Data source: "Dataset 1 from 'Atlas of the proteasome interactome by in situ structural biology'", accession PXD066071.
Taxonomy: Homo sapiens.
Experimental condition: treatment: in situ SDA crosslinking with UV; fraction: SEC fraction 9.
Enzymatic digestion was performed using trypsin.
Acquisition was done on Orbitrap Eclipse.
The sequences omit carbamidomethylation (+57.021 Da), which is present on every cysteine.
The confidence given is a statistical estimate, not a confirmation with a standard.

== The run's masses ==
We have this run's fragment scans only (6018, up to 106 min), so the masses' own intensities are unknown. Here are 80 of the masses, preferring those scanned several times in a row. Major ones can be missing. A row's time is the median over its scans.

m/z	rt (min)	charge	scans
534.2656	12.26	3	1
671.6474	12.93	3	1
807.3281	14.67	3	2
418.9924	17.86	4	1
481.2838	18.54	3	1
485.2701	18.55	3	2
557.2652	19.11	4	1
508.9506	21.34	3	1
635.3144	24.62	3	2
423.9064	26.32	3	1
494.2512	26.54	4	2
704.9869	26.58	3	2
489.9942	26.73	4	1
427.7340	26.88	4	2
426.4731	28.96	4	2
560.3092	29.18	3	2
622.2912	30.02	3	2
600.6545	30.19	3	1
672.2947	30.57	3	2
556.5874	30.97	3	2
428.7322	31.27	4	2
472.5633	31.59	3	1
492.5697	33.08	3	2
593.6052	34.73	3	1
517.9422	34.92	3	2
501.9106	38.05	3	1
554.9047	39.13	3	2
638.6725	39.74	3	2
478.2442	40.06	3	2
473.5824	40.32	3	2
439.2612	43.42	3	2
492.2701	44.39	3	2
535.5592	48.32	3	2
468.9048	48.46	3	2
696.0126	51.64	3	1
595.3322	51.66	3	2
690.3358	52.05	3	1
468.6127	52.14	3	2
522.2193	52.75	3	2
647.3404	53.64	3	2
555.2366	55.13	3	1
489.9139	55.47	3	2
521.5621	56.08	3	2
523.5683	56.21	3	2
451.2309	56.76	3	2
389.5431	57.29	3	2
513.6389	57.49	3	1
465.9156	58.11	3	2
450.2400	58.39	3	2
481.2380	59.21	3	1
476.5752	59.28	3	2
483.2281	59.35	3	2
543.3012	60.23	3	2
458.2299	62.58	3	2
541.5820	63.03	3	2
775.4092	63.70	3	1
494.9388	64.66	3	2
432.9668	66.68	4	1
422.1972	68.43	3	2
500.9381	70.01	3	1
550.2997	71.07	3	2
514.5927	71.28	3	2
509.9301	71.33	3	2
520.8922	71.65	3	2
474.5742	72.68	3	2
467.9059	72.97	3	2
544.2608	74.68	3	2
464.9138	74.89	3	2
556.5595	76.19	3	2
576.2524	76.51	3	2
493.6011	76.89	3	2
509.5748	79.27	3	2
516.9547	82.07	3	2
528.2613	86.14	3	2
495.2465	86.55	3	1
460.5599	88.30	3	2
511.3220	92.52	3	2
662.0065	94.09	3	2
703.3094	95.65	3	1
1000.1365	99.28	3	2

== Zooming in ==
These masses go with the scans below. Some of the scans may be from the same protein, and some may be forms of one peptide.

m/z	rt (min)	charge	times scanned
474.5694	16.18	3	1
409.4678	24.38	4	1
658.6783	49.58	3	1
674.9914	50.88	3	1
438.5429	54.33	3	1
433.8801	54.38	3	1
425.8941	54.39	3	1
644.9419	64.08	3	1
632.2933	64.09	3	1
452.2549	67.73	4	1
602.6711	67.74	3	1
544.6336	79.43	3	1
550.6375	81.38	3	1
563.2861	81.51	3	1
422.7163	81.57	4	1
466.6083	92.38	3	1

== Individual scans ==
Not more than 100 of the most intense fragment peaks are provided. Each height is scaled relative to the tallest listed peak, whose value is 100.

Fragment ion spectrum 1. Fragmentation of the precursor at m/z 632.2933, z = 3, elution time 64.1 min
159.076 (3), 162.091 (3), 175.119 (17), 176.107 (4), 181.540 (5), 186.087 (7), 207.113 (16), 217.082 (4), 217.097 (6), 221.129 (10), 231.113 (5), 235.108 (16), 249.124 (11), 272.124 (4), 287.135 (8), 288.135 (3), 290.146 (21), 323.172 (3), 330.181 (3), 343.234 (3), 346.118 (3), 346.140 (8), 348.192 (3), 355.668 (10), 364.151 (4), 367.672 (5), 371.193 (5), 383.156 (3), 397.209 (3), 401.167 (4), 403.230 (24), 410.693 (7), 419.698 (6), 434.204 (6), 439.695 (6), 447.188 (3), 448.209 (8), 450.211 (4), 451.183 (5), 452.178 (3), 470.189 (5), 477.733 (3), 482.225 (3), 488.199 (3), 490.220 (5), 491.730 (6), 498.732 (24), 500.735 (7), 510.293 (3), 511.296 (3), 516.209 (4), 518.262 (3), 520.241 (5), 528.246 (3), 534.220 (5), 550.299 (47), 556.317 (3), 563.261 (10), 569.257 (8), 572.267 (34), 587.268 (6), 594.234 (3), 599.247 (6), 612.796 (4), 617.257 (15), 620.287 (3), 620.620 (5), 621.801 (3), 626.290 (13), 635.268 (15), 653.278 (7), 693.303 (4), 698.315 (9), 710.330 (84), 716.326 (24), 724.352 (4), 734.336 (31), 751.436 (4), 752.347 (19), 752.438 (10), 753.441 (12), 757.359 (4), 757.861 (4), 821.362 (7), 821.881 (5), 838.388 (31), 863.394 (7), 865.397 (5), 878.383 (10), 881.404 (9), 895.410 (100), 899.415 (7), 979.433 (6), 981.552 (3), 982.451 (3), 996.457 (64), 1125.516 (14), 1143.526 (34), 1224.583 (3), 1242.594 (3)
Possible identities:
#1 FSESTTVFTGQCFIDR (99%)
Protein: Avidin (AVD, P02701, Gallus gallus), a common contaminant
What each peak is:
895.410,y7
710.330,y5
996.457,y8
550.299,y4
572.267,y9(2+)
1143.526,y9
838.388,y6
734.336,b7-H2O
498.732,y8(2+)
403.230,y3
290.146,y2
752.347,b7
175.119,y1
235.108,b2
207.113,a2
635.268,b6-H2O
1125.516,y9-H2O
626.290,parent-H2O(3+)
249.124,int(FT)
355.668,y5(2+)
221.129,int(FT-CO)
878.383,y7-NH3
563.261,y9-H2O(2+)
881.404,b8-H2O
346.140,b3-H2O
448.209,y7(2+)
287.135,int(TGQ)
410.693,y6-H2O(2+)
186.087,int(GQ)
653.278,b6
899.415,b8
821.362,y6-NH3
439.695,y7-NH3(2+)
419.698,y6(2+)
434.204,int(FTGQ)
217.097,b2-H2O
979.433,y8-NH3
821.881,y14-H2O(2+)
534.220,b5-H2O
231.113,int(FT-H2O)
865.397,y15-H2O(2+)
490.220,y8-NH3(2+)
451.183,b4
364.151,b3
757.861,y13-H2O(2+) M+1
217.082,int(SE)
757.359,y13-H2O(2+)
693.303,y5-NH3
612.796,y10-H2O(2+)
724.352,a7
159.076,int(TG)
1224.583,y10-H2O
621.801,y10(2+)
982.451,b9-H2O
330.181,int(TVF-H2O)
348.192,int(TVF)
1242.594,y10
346.118,int(GQC)

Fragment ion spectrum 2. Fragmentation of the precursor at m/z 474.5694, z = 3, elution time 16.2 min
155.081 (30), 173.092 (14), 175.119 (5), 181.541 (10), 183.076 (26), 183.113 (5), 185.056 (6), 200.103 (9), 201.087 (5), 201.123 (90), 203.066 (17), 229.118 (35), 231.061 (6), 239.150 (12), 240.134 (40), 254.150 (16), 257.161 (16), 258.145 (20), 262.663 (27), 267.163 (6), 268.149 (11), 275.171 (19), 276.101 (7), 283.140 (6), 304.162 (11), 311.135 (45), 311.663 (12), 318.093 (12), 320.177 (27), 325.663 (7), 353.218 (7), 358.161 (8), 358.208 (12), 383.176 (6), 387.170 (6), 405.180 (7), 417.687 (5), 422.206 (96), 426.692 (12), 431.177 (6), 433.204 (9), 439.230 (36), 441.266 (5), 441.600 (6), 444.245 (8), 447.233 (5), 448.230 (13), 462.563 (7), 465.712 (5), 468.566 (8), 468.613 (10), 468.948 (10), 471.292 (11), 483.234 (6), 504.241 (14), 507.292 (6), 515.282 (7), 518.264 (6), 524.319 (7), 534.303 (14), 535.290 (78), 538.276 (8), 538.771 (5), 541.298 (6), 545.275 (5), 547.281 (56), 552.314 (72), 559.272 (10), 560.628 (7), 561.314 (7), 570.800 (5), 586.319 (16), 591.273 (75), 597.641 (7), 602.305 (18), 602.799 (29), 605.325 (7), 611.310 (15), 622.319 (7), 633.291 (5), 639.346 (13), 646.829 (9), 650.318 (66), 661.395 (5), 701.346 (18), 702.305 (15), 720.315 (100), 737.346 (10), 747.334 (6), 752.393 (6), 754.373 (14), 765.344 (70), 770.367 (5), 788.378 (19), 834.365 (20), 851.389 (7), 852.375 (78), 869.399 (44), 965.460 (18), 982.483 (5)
Possible identities:
#1 EAQKISDDLM(ox)QK (99%)
Protein: 26S proteasome non-ATPase regulatory subunit 3 (PSMD3, O43242)
What each peak is:
422.206,y3
201.123,int(IS)
852.375,y7
535.290,y4
552.314,b5-H2O
765.344,y6
650.318,y5
547.281,y9(2+)
311.135,b3-H2O
869.399,b8-H2O
439.230,b4-H2O
229.118,int(DL)
602.799,y10-NH3(2+)
320.177,b6-H2O(2+)
183.076,b2-H2O
834.365,y7-H2O
258.145,y2-NH3
788.378,y7-CH4SO
275.171,y2
602.305,y10-H2O(2+)
701.346,y6-CH4SO
965.460,y8
203.066,int(SD)
257.161,y2-H2O
586.319,y5-CH4SO
611.310,y10(2+)
173.092,a2
754.373,b7-H2O
639.346,b6-H2O
426.692,y7(2+)
358.208,y3-CH4SO
318.093,int(SDD)
268.149,y4(2+)
471.292,y4-CH4SO
200.103,int(AQ)
646.829,y11(2+)
468.566,parent-H2O(3+)
444.245,int(KISD)
538.276,y9-H2O(2+)
405.180,y3-NH3
325.663,y5(2+)
515.282,y9-CH4SO(2+)
276.101,int(M(ox)Q)
518.264,y4-NH3
747.334,y6-H2O
383.176,y6(2+)
483.234,y8(2+)
231.061,int(DD)
185.056,int(SD-H2O)
431.177,int(ISDD)
538.771,y9-NH3(2+)
183.113,int(IS-H2O)
201.087,b2
982.483,b9-H2O
417.687,y7-H2O(2+)
633.291,y5-NH3

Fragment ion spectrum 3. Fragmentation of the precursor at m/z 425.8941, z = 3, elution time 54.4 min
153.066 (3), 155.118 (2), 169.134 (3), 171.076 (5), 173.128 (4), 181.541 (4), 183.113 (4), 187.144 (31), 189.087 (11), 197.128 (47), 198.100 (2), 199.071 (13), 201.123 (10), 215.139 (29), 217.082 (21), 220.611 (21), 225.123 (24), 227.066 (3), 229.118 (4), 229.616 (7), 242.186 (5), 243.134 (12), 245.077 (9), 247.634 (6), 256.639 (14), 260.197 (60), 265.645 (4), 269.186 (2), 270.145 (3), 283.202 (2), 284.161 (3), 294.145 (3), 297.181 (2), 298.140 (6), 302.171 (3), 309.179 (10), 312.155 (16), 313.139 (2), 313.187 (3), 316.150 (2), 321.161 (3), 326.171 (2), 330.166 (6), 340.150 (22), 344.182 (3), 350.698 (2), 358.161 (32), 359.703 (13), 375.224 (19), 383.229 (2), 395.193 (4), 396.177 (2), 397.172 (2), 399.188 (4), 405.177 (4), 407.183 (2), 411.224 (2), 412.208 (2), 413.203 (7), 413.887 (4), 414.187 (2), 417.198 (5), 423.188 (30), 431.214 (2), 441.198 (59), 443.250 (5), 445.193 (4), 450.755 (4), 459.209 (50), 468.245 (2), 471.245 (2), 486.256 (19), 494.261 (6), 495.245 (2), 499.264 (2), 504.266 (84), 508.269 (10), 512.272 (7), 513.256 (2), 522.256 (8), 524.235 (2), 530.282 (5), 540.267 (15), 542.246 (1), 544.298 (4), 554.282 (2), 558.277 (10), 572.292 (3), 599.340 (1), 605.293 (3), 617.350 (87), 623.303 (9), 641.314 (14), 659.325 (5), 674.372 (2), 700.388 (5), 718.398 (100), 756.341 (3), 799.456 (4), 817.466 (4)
Possible identities:
#1 ELDTVTLEDIK (99%)
Protein: 26S proteasome non-ATPase regulatory subunit 3 (PSMD3, O43242)
What each peak is:
718.398,y6
617.350,y5
504.266,y4
260.197,y2
441.198,b4-H2O
459.209,b4
358.161,b3
215.139,a2
225.123,b2-H2O
340.150,b3-H2O
217.082,int(DT)
375.224,y3
486.256,y4-H2O
540.267,b5-H2O
641.314,b6-H2O
199.071,int(DT-H2O)
359.703,y6(2+)
243.134,b2
189.087,int(DT-CO)
201.123,int(TV)
309.179,y5(2+)
558.277,b5
508.269,y9-H2O(2+)
245.077,int(ED)
330.166,a3
298.140,int(DTV-H2O)
700.388,y6-H2O
443.250,int(VTLE)
417.198,int(DTVT)
242.186,y2-H2O
530.282,a5
659.325,b6
229.118,int(LD)
173.128,int(TV-CO)
817.466,y7
799.456,y7-H2O
183.113,int(TV-H2O)
450.755,y8-H2O(2+)
284.161,int(TVT-H2O)
227.066,int(ED-H2O)
344.182,int(TLE)
302.171,int(TVT)
431.214,a4
471.245,int(LEDI)
350.698,y6-H2O(2+)
316.150,int(DTV)
326.171,int(TLE-H2O)
599.340,y5-H2O

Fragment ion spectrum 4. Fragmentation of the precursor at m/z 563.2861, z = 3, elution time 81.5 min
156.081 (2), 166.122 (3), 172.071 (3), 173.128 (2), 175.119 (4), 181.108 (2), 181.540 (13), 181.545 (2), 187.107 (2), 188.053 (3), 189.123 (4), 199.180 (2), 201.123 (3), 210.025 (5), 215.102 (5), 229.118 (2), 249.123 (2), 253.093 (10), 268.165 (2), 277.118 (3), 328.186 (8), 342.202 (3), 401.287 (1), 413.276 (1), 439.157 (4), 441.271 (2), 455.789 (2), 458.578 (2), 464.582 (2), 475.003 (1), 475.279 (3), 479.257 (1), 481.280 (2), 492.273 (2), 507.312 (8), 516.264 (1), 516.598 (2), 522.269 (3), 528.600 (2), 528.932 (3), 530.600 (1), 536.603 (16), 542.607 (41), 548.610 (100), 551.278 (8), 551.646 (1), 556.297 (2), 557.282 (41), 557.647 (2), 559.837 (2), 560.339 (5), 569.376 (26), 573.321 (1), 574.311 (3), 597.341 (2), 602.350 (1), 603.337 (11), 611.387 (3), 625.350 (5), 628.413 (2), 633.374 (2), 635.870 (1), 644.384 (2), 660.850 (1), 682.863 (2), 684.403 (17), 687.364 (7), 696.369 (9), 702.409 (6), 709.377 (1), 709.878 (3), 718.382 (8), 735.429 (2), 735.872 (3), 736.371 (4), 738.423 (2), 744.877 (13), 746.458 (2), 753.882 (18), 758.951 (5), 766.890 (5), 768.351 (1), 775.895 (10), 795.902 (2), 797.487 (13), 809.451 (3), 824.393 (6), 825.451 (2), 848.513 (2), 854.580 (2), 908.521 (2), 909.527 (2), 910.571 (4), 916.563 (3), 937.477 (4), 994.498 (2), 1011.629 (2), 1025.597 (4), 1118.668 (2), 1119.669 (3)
Possible identities: no confident match

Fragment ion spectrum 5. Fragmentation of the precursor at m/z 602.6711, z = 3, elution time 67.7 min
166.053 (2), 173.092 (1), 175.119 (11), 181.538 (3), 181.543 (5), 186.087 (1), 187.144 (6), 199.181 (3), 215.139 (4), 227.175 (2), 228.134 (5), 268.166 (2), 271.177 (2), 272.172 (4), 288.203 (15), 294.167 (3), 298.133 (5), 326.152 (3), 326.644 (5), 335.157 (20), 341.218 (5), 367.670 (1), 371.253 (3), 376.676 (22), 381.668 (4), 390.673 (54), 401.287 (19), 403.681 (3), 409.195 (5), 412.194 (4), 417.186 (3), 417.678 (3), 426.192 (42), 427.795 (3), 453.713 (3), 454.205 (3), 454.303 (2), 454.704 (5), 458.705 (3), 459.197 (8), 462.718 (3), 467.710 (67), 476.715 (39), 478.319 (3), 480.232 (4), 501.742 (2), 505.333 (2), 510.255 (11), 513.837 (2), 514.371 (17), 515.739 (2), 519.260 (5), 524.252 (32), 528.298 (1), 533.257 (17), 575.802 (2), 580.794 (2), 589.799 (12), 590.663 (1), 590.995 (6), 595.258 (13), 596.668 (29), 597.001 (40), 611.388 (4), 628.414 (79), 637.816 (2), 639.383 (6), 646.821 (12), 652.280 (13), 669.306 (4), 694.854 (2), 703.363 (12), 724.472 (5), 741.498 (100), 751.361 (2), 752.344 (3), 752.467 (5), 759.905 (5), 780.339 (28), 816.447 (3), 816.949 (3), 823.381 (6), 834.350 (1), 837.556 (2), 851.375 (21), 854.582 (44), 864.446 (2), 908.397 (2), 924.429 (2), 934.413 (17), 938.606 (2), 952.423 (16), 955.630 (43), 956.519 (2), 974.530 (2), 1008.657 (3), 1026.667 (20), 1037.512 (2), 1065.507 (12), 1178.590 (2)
Possible identities:
#1 RHDADGQATLLNLLLR (99%)
Protein: 26S proteasome non-ATPase regulatory subunit 3 (PSMD3, O43242)
What each peak is:
741.498,y6
628.414,y5
467.710,b9-H2O(2+)
390.673,b7(2+)
854.582,y7
955.630,y8
426.192,b8(2+)
597.001,parent-NH3(3+)
476.715,b9(2+)
524.252,b10-H2O(2+)
596.668,parent-H2O(3+)
780.339,b7
851.375,b8
1026.667,y9
401.287,y3
934.413,b9-H2O
514.371,y4
533.257,b10(2+)
952.423,b9
288.203,y2
595.258,b5
652.280,b6
1065.507,b10
589.799,b11(2+)
703.363,b13(2+)
646.821,b12(2+)
175.119,y1
187.144,int(TL-CO)
823.381,a8
724.472,y6-NH3
409.195,b3
341.218,int(LLN)
759.905,b14(2+)
326.644,b6(2+)
298.133,b5(2+)
228.134,int(LN)
381.668,b7-H2O(2+)
480.232,b4
611.388,y5-NH3
215.139,int(TL)
478.319,y8(2+)
816.949,b15(2+) M+1
417.186,b8-H2O(2+)
752.344,a7
199.181,int(LL-CO)
294.167,b2
427.795,y7(2+)
816.447,b15(2+)
371.253,y6(2+)
1008.657,y9-H2O
417.678,b8-NH3(2+)
1037.512,a10
580.794,b11-H2O(2+)
227.175,int(LL)
454.303,int(LLNL)
837.556,y7-NH3
1178.590,b11
924.429,a9
938.606,y8-NH3
513.837,y9(2+)
637.816,b12-H2O(2+)
271.177,y2-NH3
694.854,b13-NH3(2+)
186.087,int(GQ)
173.092,int(AT)
834.350,b8-NH3

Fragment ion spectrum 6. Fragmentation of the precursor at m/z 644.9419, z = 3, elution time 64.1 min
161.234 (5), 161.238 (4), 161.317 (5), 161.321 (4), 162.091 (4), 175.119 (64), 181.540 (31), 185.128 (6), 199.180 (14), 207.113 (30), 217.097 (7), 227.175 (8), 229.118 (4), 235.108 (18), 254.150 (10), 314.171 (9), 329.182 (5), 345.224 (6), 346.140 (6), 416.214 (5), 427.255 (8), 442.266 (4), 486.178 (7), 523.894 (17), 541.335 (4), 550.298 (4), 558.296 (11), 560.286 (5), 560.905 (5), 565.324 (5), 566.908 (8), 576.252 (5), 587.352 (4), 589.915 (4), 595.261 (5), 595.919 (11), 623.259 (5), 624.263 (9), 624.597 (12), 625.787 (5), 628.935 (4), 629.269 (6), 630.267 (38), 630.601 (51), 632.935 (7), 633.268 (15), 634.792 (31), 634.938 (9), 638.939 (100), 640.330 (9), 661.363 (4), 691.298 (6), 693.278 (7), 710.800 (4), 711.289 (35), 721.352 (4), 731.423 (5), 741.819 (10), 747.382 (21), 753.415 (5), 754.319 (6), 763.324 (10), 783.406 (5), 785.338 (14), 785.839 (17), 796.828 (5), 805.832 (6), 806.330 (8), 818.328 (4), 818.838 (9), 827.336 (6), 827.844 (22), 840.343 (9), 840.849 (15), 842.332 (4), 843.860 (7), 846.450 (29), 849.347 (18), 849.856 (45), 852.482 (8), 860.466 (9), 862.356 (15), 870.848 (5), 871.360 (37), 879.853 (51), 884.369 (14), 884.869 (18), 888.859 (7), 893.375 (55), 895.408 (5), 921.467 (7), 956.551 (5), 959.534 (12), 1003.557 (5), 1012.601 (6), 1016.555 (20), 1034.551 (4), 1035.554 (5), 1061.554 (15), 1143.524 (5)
Possible identities: none found

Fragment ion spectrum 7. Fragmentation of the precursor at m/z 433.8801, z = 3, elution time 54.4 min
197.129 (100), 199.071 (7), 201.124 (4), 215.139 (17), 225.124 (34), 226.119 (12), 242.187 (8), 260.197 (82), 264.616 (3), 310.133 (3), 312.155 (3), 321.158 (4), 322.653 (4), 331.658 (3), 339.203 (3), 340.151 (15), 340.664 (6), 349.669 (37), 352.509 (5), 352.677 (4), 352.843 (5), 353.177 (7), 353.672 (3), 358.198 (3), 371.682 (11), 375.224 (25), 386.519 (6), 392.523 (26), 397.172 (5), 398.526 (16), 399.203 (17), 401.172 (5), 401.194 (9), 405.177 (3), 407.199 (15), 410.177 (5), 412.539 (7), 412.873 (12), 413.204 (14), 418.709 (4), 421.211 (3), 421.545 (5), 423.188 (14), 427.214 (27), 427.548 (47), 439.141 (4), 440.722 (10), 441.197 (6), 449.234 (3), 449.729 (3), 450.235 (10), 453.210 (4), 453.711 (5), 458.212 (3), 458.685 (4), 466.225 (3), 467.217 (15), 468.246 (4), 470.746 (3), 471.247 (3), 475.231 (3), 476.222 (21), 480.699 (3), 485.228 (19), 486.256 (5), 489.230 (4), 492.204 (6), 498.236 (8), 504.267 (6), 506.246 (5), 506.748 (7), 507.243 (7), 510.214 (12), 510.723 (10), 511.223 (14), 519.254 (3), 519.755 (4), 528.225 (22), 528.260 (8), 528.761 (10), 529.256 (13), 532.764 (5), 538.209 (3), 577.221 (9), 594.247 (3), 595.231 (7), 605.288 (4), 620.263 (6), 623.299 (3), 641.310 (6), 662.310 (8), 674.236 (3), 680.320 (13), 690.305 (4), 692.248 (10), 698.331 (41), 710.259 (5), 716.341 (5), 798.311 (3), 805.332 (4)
Against scan 3, this peptide measures about 23.96 Da heavier. The peaks in common include scan 3's y2 and y3. Shifted by that mass, divided by the ion's charge: that scan's y4 to 528.225, y5 to 641.310, y5(2+) to 321.158, y6(2+) to 371.682.
Possible identities:
#1 ELDTVTLEDIK with an aluminium ion in place of three protons (+23.958 Da); the site is not settled (90%)
Protein: 26S proteasome non-ATPase regulatory subunit 3 (PSMD3, O43242)
What each peak is:
260.197,y2
225.124,b2-H2O
375.224,y3
528.225,y4
215.139,a2
340.151,b3-H2O
529.256,y9(2+)
510.214,y4-H2O
371.682,y6(2+)
242.187,y2-H2O
641.310,y5
441.197,b4-H2O
321.158,y5(2+)
264.616,y4(2+)
312.155,y5-H2O(2+)
358.198,y3-NH3
623.299,y5-H2O

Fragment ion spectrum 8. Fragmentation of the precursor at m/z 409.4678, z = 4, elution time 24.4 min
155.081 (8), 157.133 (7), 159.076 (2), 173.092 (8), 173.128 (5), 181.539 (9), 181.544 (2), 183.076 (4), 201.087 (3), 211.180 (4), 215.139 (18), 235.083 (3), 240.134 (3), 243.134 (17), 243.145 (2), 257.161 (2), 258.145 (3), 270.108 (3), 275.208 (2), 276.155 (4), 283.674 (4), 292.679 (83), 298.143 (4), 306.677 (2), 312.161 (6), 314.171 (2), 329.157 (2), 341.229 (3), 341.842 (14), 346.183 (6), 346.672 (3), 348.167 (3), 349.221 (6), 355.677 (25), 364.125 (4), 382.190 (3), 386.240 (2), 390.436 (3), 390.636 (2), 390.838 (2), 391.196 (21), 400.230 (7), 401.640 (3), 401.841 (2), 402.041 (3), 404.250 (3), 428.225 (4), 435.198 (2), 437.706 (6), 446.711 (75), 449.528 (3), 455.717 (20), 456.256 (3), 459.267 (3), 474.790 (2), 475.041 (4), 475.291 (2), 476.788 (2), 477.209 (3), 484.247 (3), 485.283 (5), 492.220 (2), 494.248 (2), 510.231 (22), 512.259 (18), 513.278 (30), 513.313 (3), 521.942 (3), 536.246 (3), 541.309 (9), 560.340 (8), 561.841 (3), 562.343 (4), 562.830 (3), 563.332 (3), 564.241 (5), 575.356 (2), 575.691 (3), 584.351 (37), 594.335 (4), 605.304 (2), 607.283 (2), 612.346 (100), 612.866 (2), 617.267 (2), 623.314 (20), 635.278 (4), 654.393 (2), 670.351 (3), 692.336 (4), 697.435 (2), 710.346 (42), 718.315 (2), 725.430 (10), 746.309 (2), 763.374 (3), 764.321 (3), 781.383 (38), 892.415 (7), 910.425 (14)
Possible identities:
#1 AIRDGVIEASIN(-nh3)HEK (75%)
#2 something unlisted (25%)
Protein: 26S proteasome non-ATPase regulatory subunit 3 (PSMD3, O43242), if the peptide is right
What each peak is:
612.346,b6
446.711,y8-H2O(2+)
710.346,y6
781.383,y7
584.351,a6
513.278,b5
355.677,y6(2+)
510.231,y4
391.196,y7(2+)
623.314,y5
455.717,y8(2+)
215.139,int(IE-CO)
512.259,y9(2+)
243.134,int(IE)
341.842,y9(3+)
910.425,y8
725.430,b7
173.092,int(EA-CO)
157.133,a2
892.415,y8-H2O
312.161,y5(2+)
485.283,a5
183.076,int(EA-H2O)
692.336,y6-H2O
364.125,int(N(-nh3)HE)
594.335,b6-H2O
276.155,y2
428.225,int(RDGV)
258.145,y2-H2O
484.247,y13(3+)
382.190,y7-H2O(2+)
348.167,int(IN(-nh3)H)
763.374,y7-H2O
477.209,int(IN(-nh3)HE)
341.229,b3
346.672,y6-H2O(2+)
235.083,int(N(-nh3)H)
521.942,y14(3+)
456.256,b4
201.087,int(EA)
306.677,b6(2+)
697.435,a7
492.220,y4-H2O
435.198,int(SIN(-nh3)H)
159.076,int(AS)
605.304,y5-H2O
314.171,int(IEA)
329.157,int(RDG)

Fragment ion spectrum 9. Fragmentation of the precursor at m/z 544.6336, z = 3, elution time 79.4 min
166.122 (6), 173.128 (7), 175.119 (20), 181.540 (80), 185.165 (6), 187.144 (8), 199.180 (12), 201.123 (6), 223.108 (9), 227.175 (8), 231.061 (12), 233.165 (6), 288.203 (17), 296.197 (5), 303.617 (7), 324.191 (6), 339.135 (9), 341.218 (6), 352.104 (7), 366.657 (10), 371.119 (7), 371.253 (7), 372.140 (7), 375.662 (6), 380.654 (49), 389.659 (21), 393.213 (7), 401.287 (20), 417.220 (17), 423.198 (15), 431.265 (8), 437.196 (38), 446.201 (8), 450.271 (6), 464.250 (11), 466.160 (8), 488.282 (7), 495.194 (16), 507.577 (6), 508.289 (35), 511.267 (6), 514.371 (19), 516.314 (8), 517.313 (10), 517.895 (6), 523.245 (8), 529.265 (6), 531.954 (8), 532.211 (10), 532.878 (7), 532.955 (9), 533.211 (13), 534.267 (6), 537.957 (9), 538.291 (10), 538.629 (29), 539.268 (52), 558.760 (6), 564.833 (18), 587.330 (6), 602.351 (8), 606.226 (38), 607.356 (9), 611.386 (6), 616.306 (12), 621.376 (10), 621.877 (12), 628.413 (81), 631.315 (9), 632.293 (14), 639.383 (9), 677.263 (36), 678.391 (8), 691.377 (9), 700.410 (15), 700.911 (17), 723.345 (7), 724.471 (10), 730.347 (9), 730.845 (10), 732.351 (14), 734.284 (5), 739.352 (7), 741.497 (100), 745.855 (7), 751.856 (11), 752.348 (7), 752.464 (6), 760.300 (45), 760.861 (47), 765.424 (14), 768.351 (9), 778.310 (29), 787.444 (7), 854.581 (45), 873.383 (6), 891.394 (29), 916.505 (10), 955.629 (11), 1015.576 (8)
Possible identities:
#1 HDAD(-h2o)GQATLLNLLLR (45%)
#2 HD(-h2o)ADGQATLLNLLLR (45%)
#3 something unlisted (10%)
The site of the modification is ambiguous.
Protein: 26S proteasome non-ATPase regulatory subunit 3 (PSMD3, O43242)
What each peak is for the leading candidate:
741.497,y6
628.413,y5
380.654,b8-H2O(2+)
854.581,y7
760.300,b8-H2O
437.196,b9-H2O(2+)
606.226,b6
677.263,b7
538.629,parent-H2O(3+)
891.394,b9
778.310,b8
389.659,b8(2+)
401.287,y3
175.119,y1
514.371,y4
288.203,y2
616.306,b12(2+)
199.180,int(LL-CO)
955.629,y8
724.471,y6-NH3
339.135,b7(2+)
227.175,int(LL)
446.201,b9(2+)
303.617,b6(2+)
371.253,y6(2+)
873.383,b9-H2O
611.386,y5-NH3
341.218,int(LLN)

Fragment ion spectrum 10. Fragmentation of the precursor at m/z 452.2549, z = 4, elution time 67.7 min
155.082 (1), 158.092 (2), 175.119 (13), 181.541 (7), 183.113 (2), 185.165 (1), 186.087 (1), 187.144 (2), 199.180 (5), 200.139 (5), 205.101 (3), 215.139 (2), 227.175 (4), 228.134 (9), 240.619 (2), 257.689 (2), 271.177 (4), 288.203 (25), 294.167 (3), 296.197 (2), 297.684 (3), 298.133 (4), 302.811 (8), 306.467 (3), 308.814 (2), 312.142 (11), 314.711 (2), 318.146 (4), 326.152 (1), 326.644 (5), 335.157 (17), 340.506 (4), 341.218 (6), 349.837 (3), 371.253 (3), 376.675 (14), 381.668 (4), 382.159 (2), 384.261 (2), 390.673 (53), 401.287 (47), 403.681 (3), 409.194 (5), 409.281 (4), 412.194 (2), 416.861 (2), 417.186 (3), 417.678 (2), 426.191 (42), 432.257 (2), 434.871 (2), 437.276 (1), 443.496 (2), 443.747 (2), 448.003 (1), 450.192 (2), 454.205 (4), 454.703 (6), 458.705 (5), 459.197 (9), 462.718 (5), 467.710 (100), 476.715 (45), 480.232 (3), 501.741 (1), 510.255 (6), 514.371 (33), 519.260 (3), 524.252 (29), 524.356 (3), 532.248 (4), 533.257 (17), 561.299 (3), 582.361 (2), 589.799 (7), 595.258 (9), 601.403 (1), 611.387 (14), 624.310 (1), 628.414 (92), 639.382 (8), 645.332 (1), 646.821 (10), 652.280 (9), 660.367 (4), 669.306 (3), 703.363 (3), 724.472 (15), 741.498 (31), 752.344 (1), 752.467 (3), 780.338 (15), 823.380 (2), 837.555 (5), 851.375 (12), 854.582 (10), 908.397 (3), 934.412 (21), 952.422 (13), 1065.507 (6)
The same neutral mass as scan 5, at another charge and at about the same time. The peaks in common include scan 5's y1, y2, y3, y4, y5, y6, y6(2+) and y7.
Possible identities:
#1 RHDADGQATLLNLLLR (99%)
Protein: 26S proteasome non-ATPase regulatory subunit 3 (PSMD3, O43242)
What each peak is:
467.710,b9-H2O(2+)
628.414,y5
390.673,b7(2+)
401.287,y3
476.715,b9(2+)
426.191,b8(2+)
514.371,y4
741.498,y6
524.252,b10-H2O(2+)
288.203,y2
934.412,b9-H2O
533.257,b10(2+)
780.338,b7
724.472,y6-NH3
611.387,y5-NH3
952.422,b9
175.119,y1
851.375,b8
854.582,y7
646.821,b12(2+)
228.134,int(LN)
595.258,b5
652.280,b6
589.799,b11(2+)
1065.507,b10
341.218,int(LLN)
200.139,int(LN-CO)
326.644,b6(2+)
837.555,y7-NH3
409.194,b3
199.180,int(LL-CO)
271.177,y2-NH3
298.133,b5(2+)
318.146,b9(3+)
381.668,b7-H2O(2+)
227.175,int(LL)
371.253,y6(2+)
205.101,b3(2+)
703.363,b13(2+)
294.167,b2
480.232,b4
417.186,b8-H2O(2+)
187.144,int(TL-CO)
384.261,y3-NH3
417.678,b8-NH3(2+)
215.139,int(TL)
382.159,b7-NH3(2+)
314.711,y5(2+)
823.380,a8
240.619,b4(2+)
257.689,y4(2+)
158.092,y1-NH3
448.003,parent-NH3(4+)
752.344,a7
186.087,int(GQ)

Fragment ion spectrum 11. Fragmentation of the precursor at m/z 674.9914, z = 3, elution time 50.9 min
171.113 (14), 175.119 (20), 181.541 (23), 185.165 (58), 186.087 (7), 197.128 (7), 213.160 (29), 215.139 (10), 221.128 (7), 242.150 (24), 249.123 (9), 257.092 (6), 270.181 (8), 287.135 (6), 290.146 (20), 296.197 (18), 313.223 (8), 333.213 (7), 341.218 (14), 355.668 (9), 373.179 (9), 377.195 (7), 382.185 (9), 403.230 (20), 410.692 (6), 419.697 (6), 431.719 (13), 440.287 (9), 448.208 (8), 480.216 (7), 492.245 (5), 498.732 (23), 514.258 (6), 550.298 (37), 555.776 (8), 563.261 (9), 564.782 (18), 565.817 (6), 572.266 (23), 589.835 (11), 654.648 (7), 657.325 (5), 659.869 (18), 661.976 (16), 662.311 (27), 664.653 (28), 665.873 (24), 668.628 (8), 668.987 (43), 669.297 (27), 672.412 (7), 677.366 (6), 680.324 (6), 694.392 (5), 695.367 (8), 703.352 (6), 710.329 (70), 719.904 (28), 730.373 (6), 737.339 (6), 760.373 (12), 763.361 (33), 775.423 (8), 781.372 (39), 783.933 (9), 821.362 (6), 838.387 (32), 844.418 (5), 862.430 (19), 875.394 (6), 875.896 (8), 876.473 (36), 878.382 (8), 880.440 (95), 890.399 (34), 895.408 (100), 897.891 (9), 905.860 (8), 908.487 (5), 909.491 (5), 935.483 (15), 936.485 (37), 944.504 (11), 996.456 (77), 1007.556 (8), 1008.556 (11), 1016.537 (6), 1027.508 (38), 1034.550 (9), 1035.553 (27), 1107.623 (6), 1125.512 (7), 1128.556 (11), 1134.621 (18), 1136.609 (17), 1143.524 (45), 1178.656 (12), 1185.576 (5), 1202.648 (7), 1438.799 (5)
Against scan 1, this peptide measures about 128.09 Da heavier. The peaks in common include that scan's y6, y6(2+), y7, y7(2+), y8, y8(2+), y9 and y9(2+). Shifted by that mass: scan 1's b3 to 492.245 (b4 here), b6 to 781.372 (b7 here), b7 to 880.440 (b8 here), b8 to 1027.508 (b9 here).
Possible identities:
#1 KFSESTTVFTGQCFIDR (99%)
Protein: Avidin (AVD, P02701, Gallus gallus), a common contaminant
What each peak is:
895.408,y7
880.440,b8
996.456,y8
710.329,y5
1143.524,y9
668.987,parent-H2O(3+)
781.372,b7
1027.508,b9
550.298,y4
763.361,b7-H2O
838.387,y6
662.311,b6-H2O
572.266,y9(2+)
498.732,y8(2+)
403.230,y3
290.146,y2
175.119,y1
862.430,b8-H2O
564.782,b10(2+)
431.719,b8-H2O(2+)
1128.556,b10
382.185,b7-H2O(2+)
355.668,y5(2+)
249.123,int(FT)
563.261,y9-H2O(2+)
448.208,y7(2+)
878.382,y7-NH3
555.776,b10-H2O(2+)
1125.512,y9-H2O
186.087,int(GQ)
221.128,int(FT-CO)
680.324,b6
737.339,b13(2+)
514.258,b9(2+)
410.692,y6-H2O(2+)
287.135,int(TGQ)
821.362,y6-NH3
419.697,y6(2+)
657.325,b12(2+)
492.245,b4
1185.576,b11

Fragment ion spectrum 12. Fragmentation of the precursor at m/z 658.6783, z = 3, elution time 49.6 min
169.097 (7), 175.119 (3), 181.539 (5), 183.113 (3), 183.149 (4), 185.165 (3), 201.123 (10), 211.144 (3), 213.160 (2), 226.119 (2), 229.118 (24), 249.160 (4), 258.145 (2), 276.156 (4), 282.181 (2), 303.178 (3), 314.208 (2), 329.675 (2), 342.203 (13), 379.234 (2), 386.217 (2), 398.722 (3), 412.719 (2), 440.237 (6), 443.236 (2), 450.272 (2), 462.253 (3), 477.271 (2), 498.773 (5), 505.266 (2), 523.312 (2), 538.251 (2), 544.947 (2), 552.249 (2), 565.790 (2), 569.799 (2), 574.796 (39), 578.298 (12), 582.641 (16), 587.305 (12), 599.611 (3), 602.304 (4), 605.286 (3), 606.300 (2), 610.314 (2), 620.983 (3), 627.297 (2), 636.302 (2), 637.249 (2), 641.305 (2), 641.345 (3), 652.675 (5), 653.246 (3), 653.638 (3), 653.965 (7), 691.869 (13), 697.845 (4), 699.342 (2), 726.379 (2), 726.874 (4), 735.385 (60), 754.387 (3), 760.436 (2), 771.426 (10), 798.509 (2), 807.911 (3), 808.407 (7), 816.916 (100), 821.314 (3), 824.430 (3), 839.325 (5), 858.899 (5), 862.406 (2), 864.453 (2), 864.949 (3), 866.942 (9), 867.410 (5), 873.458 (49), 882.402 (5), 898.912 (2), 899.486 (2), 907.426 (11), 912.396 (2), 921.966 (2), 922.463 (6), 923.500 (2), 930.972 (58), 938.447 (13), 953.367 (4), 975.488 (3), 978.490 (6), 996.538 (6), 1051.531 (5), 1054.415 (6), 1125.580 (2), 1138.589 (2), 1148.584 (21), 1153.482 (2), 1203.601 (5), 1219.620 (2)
Possible identities:
#1 IDIYSTREPQLAFHQR (99%)
Protein: 26S proteasome non-ATPase regulatory subunit 3 (PSMD3, O43242)
What each peak is:
816.916,y13(2+)
735.385,y12(2+)
930.972,y15(2+)
873.458,y14(2+)
229.118,b2
582.641,y14(3+)
342.203,b3
691.869,y11(2+)
587.305,y4
201.123,a2
771.426,y6
808.407,y13-NH3(2+)
996.538,y8
440.237,y3
978.490,b8
922.463,y15-NH3(2+)
498.773,y8(2+)
652.675,parent-H2O(3+)
1203.601,b10
726.874,y12-NH3(2+)
602.304,b10(2+)
864.949,y14-NH3(2+)
175.119,y1
807.911,y13-H2O(2+)
641.345,y10(2+)
303.178,y2
620.983,y15(3+)
226.119,int(PQ)
314.208,a3
544.947,y13(3+)
386.217,y6(2+)
329.675,y5(2+)
864.453,y14-H2O(2+)
477.271,a4
1125.580,y9
921.966,y15-H2O(2+)
726.379,y12-H2O(2+)
899.486,y7
505.266,b4

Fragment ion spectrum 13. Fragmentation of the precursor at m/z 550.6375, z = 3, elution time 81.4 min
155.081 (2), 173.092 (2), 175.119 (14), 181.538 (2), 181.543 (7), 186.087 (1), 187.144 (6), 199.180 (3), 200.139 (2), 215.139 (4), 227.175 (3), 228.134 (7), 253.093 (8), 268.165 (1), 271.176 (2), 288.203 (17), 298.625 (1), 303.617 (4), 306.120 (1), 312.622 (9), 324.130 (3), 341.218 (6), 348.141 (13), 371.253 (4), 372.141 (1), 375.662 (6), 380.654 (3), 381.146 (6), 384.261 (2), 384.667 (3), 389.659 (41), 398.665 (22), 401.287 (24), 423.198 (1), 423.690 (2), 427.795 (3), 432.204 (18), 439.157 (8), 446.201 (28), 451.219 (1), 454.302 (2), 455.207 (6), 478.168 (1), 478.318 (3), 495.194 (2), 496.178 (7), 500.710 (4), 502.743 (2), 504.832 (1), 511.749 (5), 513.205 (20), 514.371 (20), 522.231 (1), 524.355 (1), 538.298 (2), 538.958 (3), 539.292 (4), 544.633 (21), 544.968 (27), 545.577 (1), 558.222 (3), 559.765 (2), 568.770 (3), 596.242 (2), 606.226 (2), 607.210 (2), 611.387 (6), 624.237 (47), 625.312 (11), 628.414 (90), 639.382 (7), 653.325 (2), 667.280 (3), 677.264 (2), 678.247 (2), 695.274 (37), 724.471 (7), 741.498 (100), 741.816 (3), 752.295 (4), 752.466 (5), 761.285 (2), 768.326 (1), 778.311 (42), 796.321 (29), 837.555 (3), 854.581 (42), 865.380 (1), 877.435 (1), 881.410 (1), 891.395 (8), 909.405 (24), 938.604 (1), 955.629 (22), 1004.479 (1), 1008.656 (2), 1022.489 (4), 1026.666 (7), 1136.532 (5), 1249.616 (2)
Compared with scan 10, this peptide measures about 156.10 Da lighter. The peaks in common include that scan's y1, y2, y3, y4, y5, y6, y6(2+) and y7. Shifted by that mass: that scan's b3 to 253.093 (b2 here), b4 to 324.130 (b3 here), b5 to 439.157 (b4 here), b6 to 496.178 (b5 here), b7 to 624.237 (b6 here).
Possible identities:
#1 HDADGQATLLNLLLR (99%)
Protein: 26S proteasome non-ATPase regulatory subunit 3 (PSMD3, O43242)
What each peak is:
741.498,y6
628.414,y5
624.237,b6
778.311,b8-H2O
854.581,y7
389.659,b8-H2O(2+)
695.274,b7
796.321,b8
446.201,b9-H2O(2+)
544.968,parent-H2O(3+) M+1
401.287,y3
909.405,b9
955.629,y8
398.665,b8(2+)
544.633,parent-H2O(3+)
514.371,y4
288.203,y2
175.119,y1
348.141,b7(2+)
625.312,b12(2+)
312.622,b6(2+)
891.395,b9-H2O
439.157,b4
253.093,b2
496.178,b5
228.134,int(LN)
1026.666,y9
724.471,y6-NH3
611.387,y5-NH3
187.144,int(TL-CO)
341.218,int(LLN)
455.207,b9(2+)
511.749,b10(2+)
1136.532,b11
1022.489,b10
215.139,int(TL)
303.617,b6-H2O(2+)
371.253,y6(2+)
837.555,y7-NH3
667.280,a7
199.180,int(LL-CO)
227.175,int(LL)
568.770,b11(2+)
324.130,b3
478.318,y8(2+)
427.795,y7(2+)
155.081,int(AT-H2O)
271.176,y2-NH3
200.139,int(LN-CO)
606.226,b6-H2O
502.743,b10-H2O(2+)
677.264,b7-H2O
454.302,int(LLNL)
559.765,b11-H2O(2+)
1249.616,b12
1008.656,y9-H2O
678.247,b7-NH3
607.210,b6-NH3
596.242,a6
384.261,y3-NH3
173.092,int(AT)
881.410,a9
938.604,y8-NH3
478.168,b5-H2O
186.087,int(GQ)
306.120,b3-H2O
1004.479,b10-H2O
768.326,a8
504.832,y9-H2O(2+)

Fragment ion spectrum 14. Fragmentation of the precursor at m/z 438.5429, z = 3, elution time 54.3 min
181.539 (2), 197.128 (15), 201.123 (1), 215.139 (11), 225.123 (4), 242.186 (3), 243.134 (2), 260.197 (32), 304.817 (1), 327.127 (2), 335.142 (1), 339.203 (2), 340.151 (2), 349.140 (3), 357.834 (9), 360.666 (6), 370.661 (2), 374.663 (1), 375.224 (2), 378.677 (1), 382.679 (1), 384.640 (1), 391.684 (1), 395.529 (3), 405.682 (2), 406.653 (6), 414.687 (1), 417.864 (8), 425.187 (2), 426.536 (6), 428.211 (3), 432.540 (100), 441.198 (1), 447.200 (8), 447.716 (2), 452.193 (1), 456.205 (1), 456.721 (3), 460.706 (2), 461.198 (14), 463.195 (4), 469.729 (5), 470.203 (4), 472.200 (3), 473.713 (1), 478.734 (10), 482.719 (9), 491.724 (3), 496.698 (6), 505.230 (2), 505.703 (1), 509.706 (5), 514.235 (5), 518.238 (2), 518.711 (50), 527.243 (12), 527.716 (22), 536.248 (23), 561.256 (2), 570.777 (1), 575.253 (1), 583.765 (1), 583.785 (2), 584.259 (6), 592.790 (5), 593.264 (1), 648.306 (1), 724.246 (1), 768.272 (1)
Possible identities: no peptide assigned

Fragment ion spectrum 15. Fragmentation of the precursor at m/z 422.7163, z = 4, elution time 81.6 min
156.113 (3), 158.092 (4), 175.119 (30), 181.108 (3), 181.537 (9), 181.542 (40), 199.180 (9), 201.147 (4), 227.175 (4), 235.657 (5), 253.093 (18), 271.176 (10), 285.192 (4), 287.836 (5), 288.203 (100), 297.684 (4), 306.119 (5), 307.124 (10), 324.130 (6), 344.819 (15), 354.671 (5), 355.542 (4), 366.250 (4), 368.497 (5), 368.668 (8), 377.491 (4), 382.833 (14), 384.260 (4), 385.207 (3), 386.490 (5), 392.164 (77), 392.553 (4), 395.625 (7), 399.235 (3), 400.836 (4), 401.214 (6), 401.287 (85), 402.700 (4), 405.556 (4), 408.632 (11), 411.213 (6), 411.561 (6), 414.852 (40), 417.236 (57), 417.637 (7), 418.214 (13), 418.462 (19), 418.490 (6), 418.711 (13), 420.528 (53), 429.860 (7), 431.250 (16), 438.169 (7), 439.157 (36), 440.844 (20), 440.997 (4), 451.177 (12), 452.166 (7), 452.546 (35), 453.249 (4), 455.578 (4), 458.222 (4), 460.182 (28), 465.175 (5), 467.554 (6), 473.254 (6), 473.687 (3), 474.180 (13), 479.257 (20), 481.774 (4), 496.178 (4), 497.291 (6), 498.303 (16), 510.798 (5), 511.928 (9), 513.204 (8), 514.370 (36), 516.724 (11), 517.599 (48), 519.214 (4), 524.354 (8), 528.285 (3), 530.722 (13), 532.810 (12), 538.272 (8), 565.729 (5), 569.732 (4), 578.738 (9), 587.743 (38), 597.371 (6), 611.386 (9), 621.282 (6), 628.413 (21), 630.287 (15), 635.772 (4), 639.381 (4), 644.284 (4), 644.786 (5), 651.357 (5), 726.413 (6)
Possible identities: unknown

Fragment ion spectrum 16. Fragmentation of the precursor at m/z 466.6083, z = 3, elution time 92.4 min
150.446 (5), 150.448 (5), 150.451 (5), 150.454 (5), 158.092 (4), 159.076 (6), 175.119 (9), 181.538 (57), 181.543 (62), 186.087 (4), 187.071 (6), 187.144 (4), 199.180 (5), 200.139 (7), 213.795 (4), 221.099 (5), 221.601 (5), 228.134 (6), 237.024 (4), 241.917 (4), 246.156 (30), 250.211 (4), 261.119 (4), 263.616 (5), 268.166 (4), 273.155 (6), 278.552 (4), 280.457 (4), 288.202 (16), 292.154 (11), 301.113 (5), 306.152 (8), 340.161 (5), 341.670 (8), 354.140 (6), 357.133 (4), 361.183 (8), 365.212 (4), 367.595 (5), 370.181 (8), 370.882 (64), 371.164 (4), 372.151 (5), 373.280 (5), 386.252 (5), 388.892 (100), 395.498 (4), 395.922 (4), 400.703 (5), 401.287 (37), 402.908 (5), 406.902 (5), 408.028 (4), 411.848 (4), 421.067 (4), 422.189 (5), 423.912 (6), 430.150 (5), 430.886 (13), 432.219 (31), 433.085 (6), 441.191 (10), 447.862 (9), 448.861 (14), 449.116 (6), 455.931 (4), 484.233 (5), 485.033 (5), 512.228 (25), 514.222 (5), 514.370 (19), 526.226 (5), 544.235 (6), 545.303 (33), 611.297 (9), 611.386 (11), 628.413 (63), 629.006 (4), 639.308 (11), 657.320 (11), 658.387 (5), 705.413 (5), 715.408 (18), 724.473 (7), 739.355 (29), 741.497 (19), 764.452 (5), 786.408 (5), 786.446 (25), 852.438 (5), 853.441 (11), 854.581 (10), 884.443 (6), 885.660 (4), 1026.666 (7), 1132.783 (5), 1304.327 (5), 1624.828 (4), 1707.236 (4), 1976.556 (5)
Against scan 13, this peptide measures about 252.09 Da lighter. The peaks in common include scan 13's y1, y2, y3, y4, y5, y6, y7 and y9. Moved by the same mass: that scan's b4 to 187.071 (b2 here), b6 to 372.151 (b4 here), b8 to 544.235 (b6 here), b9 to 657.320 (b7 here), b11 to 884.443 (b9 here).
Possible identities:
#1 ADGQATLLNLLLR (99%)
Protein: 26S proteasome non-ATPase regulatory subunit 3 (PSMD3, O43242)
What each peak is:
628.413,y5
401.287,y3
741.497,y6
514.370,y4
288.202,y2
657.320,b7
611.386,y5-NH3
639.308,b7-H2O
854.581,y7
175.119,y1
1026.666,y9
724.473,y6-NH3
187.071,b2
159.076,a2
544.235,b6
884.443,b9
354.140,b4-H2O
526.226,b6-H2O
301.113,int(DGQ)
372.151,b4
158.092,y1-NH3

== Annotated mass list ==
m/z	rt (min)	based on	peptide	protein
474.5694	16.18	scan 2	EAQKISDDLM(ox)QK	PSMD3
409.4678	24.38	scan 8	AIRDGVIEASIN(-nh3)HEK (uncertain)	PSMD3, if the peptide is right
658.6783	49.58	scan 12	IDIYSTREPQLAFHQR	PSMD3
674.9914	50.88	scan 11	KFSESTTVFTGQCFIDR	AVD of Gallus gallus, a contaminant
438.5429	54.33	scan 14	not assigned	-
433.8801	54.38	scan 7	ELDTVTLEDIK with an aluminium ion in place of three protons (+23.958 Da) (unlocalised)	PSMD3
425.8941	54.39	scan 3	ELDTVTLEDIK	PSMD3
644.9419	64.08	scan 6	not assigned	-
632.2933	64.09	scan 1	FSESTTVFTGQCFIDR	AVD of Gallus gallus, a contaminant
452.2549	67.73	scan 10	RHDADGQATLLNLLLR	PSMD3
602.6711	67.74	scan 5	RHDADGQATLLNLLLR	PSMD3
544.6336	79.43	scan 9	HDAD(-h2o)GQATLLNLLLR (site uncertain)	PSMD3
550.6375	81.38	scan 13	HDADGQATLLNLLLR	PSMD3
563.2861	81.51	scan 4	not assigned	-
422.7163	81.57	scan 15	not assigned	-
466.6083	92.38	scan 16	ADGQATLLNLLLR	PSMD3

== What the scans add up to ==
- Scans 1 and 11: 2 peptides of Avidin (AVD, P02701, Gallus gallus), a common contaminant. These scans cover residues 95-111 of its 152 residues.
- Scans 2, 3, 5, 7, 9, 10, 12, 13 and 16: 6 peptides of 26S proteasome non-ATPase regulatory subunit 3 (PSMD3, O43242). These scans cover residues 66-76, 183-194, 241-256 and 464-479 of its 534 residues. Scan 8 may belong here too.